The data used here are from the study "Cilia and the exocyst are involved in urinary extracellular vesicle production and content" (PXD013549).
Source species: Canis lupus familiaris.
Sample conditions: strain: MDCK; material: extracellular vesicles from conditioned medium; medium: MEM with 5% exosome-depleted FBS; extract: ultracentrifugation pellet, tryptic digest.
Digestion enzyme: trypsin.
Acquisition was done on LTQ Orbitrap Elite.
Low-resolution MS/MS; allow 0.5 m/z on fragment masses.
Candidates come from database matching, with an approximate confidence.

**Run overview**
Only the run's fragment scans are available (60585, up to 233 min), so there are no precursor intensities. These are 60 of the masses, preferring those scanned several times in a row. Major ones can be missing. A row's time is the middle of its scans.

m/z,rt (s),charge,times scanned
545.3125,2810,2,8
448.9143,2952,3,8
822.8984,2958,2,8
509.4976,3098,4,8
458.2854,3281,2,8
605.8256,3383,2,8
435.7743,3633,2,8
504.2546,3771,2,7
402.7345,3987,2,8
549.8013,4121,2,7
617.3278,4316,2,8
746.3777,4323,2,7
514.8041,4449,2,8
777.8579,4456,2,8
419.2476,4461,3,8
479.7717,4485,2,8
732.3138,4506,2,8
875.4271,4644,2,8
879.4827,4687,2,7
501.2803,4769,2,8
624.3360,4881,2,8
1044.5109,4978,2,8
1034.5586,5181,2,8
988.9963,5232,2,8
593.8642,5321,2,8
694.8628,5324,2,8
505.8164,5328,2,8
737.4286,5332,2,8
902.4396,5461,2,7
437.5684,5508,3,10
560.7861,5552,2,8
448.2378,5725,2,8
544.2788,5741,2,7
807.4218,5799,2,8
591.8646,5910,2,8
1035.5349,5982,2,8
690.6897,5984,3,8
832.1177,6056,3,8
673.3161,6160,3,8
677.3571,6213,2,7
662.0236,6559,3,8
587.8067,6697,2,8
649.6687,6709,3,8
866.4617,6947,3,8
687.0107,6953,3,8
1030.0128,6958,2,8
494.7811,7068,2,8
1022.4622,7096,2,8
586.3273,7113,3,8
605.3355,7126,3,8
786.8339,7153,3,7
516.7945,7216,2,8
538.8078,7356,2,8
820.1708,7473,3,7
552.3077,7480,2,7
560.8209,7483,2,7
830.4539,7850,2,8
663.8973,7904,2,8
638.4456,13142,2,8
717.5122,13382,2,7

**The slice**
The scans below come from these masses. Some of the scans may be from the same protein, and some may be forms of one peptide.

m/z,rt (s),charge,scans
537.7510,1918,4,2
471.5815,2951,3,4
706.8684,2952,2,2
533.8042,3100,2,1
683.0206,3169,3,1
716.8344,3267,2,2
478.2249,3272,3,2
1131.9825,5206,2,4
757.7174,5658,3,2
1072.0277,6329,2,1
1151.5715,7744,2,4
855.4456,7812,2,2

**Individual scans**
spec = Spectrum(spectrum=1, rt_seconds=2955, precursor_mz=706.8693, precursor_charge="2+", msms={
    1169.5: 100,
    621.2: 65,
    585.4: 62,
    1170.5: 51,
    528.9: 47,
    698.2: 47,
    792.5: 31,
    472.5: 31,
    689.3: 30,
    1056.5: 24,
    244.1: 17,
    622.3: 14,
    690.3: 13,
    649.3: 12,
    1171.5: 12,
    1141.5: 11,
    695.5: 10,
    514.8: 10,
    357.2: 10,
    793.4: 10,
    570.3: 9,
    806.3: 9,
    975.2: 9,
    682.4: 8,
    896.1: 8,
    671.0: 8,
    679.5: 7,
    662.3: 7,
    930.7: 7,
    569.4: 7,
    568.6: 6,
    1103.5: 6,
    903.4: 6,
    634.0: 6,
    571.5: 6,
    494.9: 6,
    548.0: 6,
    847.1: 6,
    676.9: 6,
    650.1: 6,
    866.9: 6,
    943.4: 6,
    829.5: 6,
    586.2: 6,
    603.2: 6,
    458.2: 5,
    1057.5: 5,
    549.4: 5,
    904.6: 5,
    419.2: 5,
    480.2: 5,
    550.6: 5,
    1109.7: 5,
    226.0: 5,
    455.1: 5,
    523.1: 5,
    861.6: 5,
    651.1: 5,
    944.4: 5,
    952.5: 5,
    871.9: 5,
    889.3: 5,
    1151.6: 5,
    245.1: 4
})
Top candidate: FRDSDGQHLLPK - very strong, 99%
Protein: 6-phosphogluconate dehydrogenase, decarboxylating (PGD, A0A8C0P5E9)
Peak labels: 244.1 -> y2; 357.2 -> y3; 419.2 -> b3; 472.5 -> b8++; 528.9 -> b9++; 585.4 -> b10++; 603.2 -> b5-H2O; 621.2 -> b5; 622.3 -> b5 isotope; 698.2 -> p-H2O++; 792.5 -> y7; 793.4 -> y7 isotope; 806.3 -> b7; 943.4 -> b8; 1056.5 -> b9; 1057.5 -> b9 isotope; 1109.7 -> y10; 1141.5 -> a10; 1151.6 -> b10-H2O; 1169.5 -> b10; 1170.5 -> b10 isotope

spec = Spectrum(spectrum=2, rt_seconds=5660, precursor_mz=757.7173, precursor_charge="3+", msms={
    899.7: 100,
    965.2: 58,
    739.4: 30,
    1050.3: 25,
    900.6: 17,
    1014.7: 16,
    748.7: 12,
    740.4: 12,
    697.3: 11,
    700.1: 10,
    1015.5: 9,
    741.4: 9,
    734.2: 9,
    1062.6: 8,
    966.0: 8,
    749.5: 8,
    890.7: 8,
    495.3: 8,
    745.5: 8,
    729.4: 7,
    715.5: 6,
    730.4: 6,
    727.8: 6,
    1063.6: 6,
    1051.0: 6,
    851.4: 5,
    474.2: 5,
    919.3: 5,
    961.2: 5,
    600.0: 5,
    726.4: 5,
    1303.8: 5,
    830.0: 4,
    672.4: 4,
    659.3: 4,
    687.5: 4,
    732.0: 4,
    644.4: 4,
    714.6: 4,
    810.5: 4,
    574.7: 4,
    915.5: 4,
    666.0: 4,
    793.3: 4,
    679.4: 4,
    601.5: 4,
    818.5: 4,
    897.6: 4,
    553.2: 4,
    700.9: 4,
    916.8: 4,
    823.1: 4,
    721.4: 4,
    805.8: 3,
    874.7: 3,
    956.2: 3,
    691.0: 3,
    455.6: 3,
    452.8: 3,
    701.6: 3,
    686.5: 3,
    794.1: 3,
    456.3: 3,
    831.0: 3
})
Top candidate: ATAVMPDGQFKDLSLSDYKGK - very strong, 99%
Protein: Peroxiredoxin-1 (PRDX1, A0A8P0N7B2)
Peak labels: 456.3 -> b5-H2O; 474.2 -> b5; 495.3 -> y4; 697.3 -> y6; 734.2 -> y20+++; 810.5 -> y7; 899.7 -> y16++; 965.2 -> y17++; 1014.7 -> y18++; 1050.3 -> y19++

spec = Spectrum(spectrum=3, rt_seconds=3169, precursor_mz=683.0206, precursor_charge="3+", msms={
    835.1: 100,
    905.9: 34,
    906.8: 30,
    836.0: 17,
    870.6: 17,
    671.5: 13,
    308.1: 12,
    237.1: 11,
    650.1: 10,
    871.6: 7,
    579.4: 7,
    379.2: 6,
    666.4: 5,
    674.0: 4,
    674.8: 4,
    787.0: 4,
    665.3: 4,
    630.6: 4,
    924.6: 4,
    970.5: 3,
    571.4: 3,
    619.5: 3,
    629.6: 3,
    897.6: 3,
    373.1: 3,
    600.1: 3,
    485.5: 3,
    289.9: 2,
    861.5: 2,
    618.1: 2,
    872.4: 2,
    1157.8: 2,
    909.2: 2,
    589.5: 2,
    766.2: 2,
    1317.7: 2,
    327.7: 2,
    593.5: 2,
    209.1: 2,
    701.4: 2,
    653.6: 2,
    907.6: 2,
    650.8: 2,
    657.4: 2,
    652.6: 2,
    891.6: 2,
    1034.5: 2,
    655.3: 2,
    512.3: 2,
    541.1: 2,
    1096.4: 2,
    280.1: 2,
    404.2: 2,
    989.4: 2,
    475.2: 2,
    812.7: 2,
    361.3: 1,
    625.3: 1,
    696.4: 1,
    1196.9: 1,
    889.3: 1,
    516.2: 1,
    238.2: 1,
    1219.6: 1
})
Top candidate: VHAAPPSETPAEESKEIVR - strong, 90%
Protein: 14 kDa phosphohistidine phosphatase (PHPT1, A0A8C0SLX4)
Peak labels: 237.1 -> b2; 308.1 -> b3; 379.2 -> b4; 579.4 -> y10++; 650.1 -> y18+++ or b13-H2O++; 835.1 -> y15++; 861.5 -> y16-H2O++; 870.6 -> y16++; 905.9 -> y17++; 1157.8 -> y10

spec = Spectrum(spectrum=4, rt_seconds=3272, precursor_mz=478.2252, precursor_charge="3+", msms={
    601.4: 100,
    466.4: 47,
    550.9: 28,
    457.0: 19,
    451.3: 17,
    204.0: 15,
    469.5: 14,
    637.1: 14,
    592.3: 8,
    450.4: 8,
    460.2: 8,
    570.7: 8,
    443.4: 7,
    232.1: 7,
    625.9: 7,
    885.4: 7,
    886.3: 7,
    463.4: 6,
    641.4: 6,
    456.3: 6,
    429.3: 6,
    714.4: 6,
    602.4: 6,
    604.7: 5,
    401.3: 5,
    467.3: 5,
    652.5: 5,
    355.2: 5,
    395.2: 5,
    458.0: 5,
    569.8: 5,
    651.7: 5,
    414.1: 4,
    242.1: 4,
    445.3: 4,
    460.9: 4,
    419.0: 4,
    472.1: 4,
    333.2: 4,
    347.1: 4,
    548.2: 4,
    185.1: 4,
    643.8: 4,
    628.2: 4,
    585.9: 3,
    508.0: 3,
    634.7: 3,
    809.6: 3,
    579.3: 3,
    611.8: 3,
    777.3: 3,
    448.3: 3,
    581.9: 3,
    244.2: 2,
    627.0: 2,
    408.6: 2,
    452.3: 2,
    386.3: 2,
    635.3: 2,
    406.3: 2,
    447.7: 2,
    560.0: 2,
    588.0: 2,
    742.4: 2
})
Top candidate: C[Carbamidomethyl]ATSKPM[Oxidation]FFAEK - very strong, 99%
Protein: Annexin (A0A8C0Q5K3)
Peak labels: 204.0 -> a2; 232.1 -> b2; 333.2 -> b3; 347.1 -> y3; 548.2 -> b5; 550.9 -> y9++; 592.3 -> y10-H2O++; 601.4 -> y10++; 637.1 -> y11++; 641.4 -> y5; 885.4 -> y7

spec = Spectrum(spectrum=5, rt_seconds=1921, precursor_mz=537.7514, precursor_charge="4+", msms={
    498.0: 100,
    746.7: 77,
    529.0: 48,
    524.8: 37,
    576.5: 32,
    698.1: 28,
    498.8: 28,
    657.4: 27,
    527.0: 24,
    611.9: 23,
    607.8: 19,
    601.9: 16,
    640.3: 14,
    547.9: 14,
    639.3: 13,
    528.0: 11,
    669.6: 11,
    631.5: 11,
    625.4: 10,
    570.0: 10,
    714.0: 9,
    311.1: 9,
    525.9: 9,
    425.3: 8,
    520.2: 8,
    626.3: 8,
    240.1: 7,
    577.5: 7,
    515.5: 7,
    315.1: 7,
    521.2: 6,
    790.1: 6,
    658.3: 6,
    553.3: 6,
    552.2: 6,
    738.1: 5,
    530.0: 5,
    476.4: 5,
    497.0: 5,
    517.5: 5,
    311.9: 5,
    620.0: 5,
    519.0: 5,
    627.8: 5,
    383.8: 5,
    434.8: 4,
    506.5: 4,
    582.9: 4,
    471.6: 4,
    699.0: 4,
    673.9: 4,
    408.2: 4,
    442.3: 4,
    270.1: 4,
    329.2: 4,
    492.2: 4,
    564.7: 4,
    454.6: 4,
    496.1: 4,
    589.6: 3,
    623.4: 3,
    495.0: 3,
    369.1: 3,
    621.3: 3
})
Top candidate: QQAGGQSPGDAGPEDREVGHR - very strong, 99%
Protein: Tankyrase 1 binding protein 1 (TNKS1BP1, A0A8P0NAH8)
Peak labels: 311.1 -> b3-NH3; 369.1 -> y3; 425.3 -> b5-NH3; 442.3 -> b5; 498.0 -> y14+++; 527.0 -> y15+++; 547.9 -> y9++; 576.5 -> y10++ or b13++; 607.8 -> y18+++; 611.9 -> y11++; 631.5 -> y19+++; 639.3 -> b7-H2O; 640.3 -> b7-NH3; 657.4 -> b7; 658.3 -> b7 isotope; 669.6 -> y12++; 698.1 -> y13++; 746.7 -> y14++

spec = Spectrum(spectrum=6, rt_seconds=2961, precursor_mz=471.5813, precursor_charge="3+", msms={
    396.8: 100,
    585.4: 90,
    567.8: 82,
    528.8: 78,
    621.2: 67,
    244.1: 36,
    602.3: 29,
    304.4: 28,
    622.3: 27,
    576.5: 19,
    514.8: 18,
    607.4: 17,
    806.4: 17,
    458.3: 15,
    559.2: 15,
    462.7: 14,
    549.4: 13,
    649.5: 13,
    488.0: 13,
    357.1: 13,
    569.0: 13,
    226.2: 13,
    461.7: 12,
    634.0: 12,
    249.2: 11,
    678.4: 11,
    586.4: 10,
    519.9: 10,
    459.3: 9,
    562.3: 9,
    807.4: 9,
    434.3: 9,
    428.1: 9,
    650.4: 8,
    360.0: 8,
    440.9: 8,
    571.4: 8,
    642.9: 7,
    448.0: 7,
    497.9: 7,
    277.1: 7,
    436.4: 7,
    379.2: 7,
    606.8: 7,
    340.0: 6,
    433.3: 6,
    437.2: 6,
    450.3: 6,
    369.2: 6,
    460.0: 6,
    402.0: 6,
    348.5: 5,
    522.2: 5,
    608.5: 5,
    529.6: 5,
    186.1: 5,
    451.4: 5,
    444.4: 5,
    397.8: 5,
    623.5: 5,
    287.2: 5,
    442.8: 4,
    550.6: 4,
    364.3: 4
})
The same neutral mass as scan 1, in a different charge state and at about the same time. The peaks in common include scan 1's b5, b7, b9++, b10++, y2 and y3.
Top candidate: FRDSDGQHLLPK - very strong, 99%
Protein: 6-phosphogluconate dehydrogenase, decarboxylating (PGD, A0A8C0P5E9)
Peak labels: 226.2 -> y2-H2O; 244.1 -> y2; 287.2 -> b2-NH3; 304.4 -> y5++ or b2; 357.1 -> y3; 396.8 -> y7++; 497.9 -> y9++; 519.9 -> b9-H2O++; 528.8 -> b9++; 576.5 -> b10-H2O++; 585.4 -> b10++; 607.4 -> y5; 608.5 -> y5 isotope; 621.2 -> b5; 622.3 -> b5 isotope; 634.0 -> b11++; 678.4 -> b6; 806.4 -> b7; 807.4 -> b7 isotope

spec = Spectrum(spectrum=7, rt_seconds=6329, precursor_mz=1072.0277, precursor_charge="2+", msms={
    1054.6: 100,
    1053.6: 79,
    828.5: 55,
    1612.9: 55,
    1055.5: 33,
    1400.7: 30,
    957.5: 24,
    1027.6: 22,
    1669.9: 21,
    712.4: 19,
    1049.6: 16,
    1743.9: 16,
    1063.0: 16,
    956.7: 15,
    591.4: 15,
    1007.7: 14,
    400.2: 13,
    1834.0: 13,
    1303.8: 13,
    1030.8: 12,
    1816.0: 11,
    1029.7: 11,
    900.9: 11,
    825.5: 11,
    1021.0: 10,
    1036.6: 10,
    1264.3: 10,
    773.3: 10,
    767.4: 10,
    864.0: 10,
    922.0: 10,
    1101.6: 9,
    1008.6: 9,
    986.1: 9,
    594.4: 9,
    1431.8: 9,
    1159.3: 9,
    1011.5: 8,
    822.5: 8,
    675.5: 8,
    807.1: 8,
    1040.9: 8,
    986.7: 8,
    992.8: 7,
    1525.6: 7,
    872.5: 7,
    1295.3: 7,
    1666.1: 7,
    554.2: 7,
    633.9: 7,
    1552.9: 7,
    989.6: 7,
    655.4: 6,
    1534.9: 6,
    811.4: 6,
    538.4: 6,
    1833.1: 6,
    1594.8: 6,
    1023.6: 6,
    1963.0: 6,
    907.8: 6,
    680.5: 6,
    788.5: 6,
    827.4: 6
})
Top candidate: [Carbamidomethyl]-ATAVMPDGQFKDLSLSDYK - moderate, 65%
Protein: Peroxiredoxin-1 (PRDX1, A0A8P0N7B2), if the peptide is right
Peak labels: 400.2 -> b4; 712.4 -> y6; 807.1 -> y14++; 825.5 -> y7; 872.5 -> y15++; 922.0 -> y16++; 957.5 -> y17++; 1063.0 -> p-H2O++; 1400.7 -> y12; 1431.8 -> b13; 1594.8 -> y14-H2O; 1612.9 -> y14; 1743.9 -> y15; 1816.0 -> b17-H2O; 1834.0 -> b17

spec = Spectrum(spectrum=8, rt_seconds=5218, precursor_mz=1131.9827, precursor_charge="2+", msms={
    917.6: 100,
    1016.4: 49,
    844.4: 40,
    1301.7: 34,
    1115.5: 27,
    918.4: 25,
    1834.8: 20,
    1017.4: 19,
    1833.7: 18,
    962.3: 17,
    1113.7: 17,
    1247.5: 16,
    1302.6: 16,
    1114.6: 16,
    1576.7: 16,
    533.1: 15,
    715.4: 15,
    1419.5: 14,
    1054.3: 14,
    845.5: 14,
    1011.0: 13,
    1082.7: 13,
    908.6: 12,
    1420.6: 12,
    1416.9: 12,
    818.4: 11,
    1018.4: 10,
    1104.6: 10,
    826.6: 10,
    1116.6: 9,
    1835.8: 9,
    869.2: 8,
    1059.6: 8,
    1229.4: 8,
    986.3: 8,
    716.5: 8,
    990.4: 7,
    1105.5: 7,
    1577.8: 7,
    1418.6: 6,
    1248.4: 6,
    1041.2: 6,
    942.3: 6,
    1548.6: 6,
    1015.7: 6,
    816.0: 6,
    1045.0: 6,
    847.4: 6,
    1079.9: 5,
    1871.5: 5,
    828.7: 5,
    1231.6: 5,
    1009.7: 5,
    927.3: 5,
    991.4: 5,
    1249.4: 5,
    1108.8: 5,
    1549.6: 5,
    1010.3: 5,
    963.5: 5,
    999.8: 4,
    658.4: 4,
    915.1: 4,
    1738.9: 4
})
Top candidate: VGSGEPC[Carbamidomethyl]C[Carbamidomethyl]DWVGDEGAGHFVK - very strong, 99%
Protein: 6-phosphogluconate dehydrogenase, decarboxylating (PGD, A0A8C0P5E9)
Peak labels: 658.4 -> y6; 715.4 -> y7; 716.5 -> y7 isotope; 844.4 -> y8; 845.5 -> y8 isotope; 847.4 -> b8; 869.2 -> y15++; 908.6 -> y16-H2O++; 917.6 -> y16++; 962.3 -> b9; 1016.4 -> y10; 1017.4 -> y10 isotope; 1045.0 -> y19-H2O++; 1054.3 -> y19++; 1082.7 -> y20++; 1115.5 -> y11; 1116.6 -> y11 isotope; 1229.4 -> b11-H2O; 1247.5 -> b11; 1248.4 -> b11 isotope; 1301.7 -> y12; 1302.6 -> y12 isotope; 1416.9 -> y13; 1419.5 -> b13; 1420.6 -> b13 isotope; 1548.6 -> b14; 1549.6 -> b14 isotope; 1576.7 -> y14; 1577.8 -> y14 isotope; 1833.7 -> y16; 1834.8 -> y16 isotope

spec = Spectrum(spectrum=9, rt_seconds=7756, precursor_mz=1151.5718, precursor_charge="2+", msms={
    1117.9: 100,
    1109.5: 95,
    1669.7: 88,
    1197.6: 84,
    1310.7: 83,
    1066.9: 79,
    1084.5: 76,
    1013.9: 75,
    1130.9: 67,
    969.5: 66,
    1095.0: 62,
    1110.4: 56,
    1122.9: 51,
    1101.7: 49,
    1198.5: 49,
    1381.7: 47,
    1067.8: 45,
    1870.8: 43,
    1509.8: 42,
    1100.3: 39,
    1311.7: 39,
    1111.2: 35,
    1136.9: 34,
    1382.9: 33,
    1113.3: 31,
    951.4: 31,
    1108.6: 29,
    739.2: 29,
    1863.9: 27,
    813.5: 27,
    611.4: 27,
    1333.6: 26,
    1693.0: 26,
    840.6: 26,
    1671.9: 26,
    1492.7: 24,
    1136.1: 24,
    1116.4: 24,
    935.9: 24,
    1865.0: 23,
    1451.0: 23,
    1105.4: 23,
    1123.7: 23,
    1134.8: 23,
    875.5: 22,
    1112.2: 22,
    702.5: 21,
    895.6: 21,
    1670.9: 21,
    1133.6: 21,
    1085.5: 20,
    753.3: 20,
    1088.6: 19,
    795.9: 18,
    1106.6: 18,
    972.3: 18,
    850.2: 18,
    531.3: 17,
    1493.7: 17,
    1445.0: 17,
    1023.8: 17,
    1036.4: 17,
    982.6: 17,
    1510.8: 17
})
Top candidate: LYGVSLC[Carbamidomethyl]QAILDETKGDYEK - very strong, 99%
Protein: Annexin (A0A8C0Q5K3)
Peak labels: 611.4 -> y5; 840.6 -> y7; 969.5 -> y8; 1013.9 -> y18++ or b18++; 1084.5 -> y9; 1085.5 -> y9 isotope; 1088.6 -> b10-NH3; 1095.0 -> y19++; 1197.6 -> y10; 1198.5 -> y10 isotope; 1310.7 -> y11; 1311.7 -> y11 isotope; 1333.6 -> b12; 1381.7 -> y12; 1382.9 -> y12 isotope; 1492.7 -> y13-NH3; 1493.7 -> y13-NH3 isotope; 1509.8 -> y13; 1510.8 -> y13 isotope; 1669.7 -> y14; 1670.9 -> y14 isotope; 1863.9 -> b17; 1865.0 -> b17 isotope

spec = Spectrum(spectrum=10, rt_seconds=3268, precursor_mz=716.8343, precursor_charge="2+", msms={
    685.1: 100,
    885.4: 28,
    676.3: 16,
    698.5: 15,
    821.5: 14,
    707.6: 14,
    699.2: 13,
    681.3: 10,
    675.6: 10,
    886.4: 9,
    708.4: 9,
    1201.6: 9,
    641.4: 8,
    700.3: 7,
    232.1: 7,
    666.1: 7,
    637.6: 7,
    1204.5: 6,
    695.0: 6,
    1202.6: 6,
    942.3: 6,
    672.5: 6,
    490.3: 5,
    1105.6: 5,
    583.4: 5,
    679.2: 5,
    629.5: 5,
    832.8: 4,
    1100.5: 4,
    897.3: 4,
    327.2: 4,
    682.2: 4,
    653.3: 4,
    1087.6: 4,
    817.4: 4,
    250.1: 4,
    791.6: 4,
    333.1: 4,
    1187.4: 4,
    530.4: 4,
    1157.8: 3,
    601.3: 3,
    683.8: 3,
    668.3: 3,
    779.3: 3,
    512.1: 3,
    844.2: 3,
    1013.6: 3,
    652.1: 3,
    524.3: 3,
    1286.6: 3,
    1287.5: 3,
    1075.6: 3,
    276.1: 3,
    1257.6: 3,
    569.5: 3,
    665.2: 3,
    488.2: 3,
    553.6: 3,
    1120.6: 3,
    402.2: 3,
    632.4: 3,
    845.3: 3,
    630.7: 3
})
The same neutral mass as scan 4, at another charge and at about the same time. The peaks in common include scan 4's b2, b3, y5 and y7.
Top candidate: C[Carbamidomethyl]ATSKPM[Oxidation]FFAEK - very strong, 99%
Protein: Annexin (A0A8C0Q5K3)
Peak labels: 232.1 -> b2; 276.1 -> y2; 333.1 -> b3; 402.2 -> b4-H2O; 530.4 -> b5-H2O; 641.4 -> y5; 707.6 -> p-H2O++; 885.4 -> y7; 886.4 -> y7 isotope; 1013.6 -> y8; 1100.5 -> y9; 1201.6 -> y10; 1202.6 -> y10 isotope; 1286.6 -> b11; 1287.5 -> b11 isotope

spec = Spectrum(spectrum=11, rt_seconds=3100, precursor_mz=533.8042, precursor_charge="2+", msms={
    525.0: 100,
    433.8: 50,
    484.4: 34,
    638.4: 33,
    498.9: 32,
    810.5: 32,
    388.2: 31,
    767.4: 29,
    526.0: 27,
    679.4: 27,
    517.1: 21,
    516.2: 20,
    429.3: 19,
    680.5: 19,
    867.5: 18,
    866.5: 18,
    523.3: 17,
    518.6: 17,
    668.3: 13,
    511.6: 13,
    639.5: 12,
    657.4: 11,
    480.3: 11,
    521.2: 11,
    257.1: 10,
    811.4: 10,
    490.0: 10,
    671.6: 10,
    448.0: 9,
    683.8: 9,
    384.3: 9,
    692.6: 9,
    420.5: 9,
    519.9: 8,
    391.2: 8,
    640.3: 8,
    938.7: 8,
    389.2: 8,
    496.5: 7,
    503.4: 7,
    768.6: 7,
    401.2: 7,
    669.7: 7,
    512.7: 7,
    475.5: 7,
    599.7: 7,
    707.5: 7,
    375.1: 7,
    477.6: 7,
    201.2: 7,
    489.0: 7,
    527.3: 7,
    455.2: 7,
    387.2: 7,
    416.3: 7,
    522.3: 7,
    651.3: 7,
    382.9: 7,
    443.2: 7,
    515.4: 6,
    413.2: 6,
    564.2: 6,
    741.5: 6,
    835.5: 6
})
Top candidate: VTVEIHGVGR - very strong, 99%
Protein: Phosphoinositide phospholipase C (PLCD1, A0A8C0MRX5)
Peak labels: 201.2 -> b2; 384.3 -> y7++; 388.2 -> y4; 389.2 -> y4 isotope; 401.2 -> a4; 429.3 -> b4; 433.8 -> y8++; 484.4 -> y9++; 525.0 -> p-H2O++; 638.4 -> y6; 639.5 -> y6 isotope; 679.4 -> b6; 767.4 -> y7; 835.5 -> b8; 866.5 -> y8

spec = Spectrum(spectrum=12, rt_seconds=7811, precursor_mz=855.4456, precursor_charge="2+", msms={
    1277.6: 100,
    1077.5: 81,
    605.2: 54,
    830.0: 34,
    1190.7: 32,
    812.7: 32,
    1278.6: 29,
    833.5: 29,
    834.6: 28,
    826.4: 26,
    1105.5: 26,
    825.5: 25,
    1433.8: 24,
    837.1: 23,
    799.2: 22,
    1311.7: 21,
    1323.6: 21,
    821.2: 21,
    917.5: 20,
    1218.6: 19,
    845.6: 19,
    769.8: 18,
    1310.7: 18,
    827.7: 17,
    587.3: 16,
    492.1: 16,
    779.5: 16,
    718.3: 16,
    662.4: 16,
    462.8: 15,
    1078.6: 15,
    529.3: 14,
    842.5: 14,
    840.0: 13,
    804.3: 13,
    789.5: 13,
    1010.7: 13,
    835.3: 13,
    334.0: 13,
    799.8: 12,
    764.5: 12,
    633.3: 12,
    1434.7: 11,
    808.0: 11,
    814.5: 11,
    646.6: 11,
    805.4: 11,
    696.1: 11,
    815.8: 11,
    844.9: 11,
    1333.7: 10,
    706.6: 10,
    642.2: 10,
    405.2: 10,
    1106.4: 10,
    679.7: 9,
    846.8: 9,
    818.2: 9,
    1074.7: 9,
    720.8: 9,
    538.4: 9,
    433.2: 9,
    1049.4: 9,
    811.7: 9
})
Compared with scan 9, the neutral mass is about 592.25 Da lighter. Shared peaks include scan 9's b12. Shifted by that mass: that scan's y9 to 492.1 (y4 here), y10 to 605.2 (y5 here), y11 to 718.3 (y6 here), y12 to 789.5 (y7 here), y13 to 917.5 (y8 here).
Top candidate: LYGVSLC[Carbamidomethyl]QAILDETK - very strong, 99%
Protein: Annexin (A0A8C0Q5K3)
Peak labels: 334.0 -> b3; 433.2 -> b4; 492.1 -> y4; 587.3 -> y5-H2O; 605.2 -> y5; 633.3 -> b6; 718.3 -> y6; 789.5 -> y7; 799.2 -> y14++; 917.5 -> y8; 1077.5 -> y9; 1078.6 -> y9 isotope; 1105.5 -> b10; 1106.4 -> b10 isotope; 1190.7 -> y10; 1218.6 -> b11; 1277.6 -> y11; 1278.6 -> y11 isotope; 1333.7 -> b12; 1433.8 -> y13; 1434.7 -> y13 isotope

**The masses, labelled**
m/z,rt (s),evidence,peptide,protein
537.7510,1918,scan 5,QQAGGQSPGDAGPEDREVGHR,TNKS1BP1
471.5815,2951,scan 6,FRDSDGQHLLPK,PGD
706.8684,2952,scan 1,FRDSDGQHLLPK,PGD
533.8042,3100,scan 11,VTVEIHGVGR,PLCD1
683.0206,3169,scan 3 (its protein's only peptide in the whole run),VHAAPPSETPAEESKEIVR,PHPT1 (rests on one peptide)
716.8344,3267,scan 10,C[Carbamidomethyl]ATSKPM[Oxidation]FFAEK,Annexin (A0A8C0Q5K3)
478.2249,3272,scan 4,C[Carbamidomethyl]ATSKPM[Oxidation]FFAEK,Annexin (A0A8C0Q5K3)
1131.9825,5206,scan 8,VGSGEPC[Carbamidomethyl]C[Carbamidomethyl]DWVGDEGAGHFVK,PGD
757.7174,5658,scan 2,ATAVMPDGQFKDLSLSDYKGK,PRDX1
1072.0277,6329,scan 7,[Carbamidomethyl]-ATAVMPDGQFKDLSLSDYK (uncertain),"PRDX1, if the peptide is right"
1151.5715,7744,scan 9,LYGVSLC[Carbamidomethyl]QAILDETKGDYEK,Annexin (A0A8C0Q5K3)
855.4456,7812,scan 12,LYGVSLC[Carbamidomethyl]QAILDETK,Annexin (A0A8C0Q5K3)

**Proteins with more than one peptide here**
- Scans 1, 6 and 8: 2 peptides of 6-phosphogluconate dehydrogenase, decarboxylating (PGD, A0A8C0P5E9). These scans cover residues 164-184 and 242-253 of its 483 residues.
- Scans 4, 9, 10 and 12: 3 peptides of Annexin (A0A8C0Q5K3). These scans cover residues 292-303 and 340-359 of its 367 residues.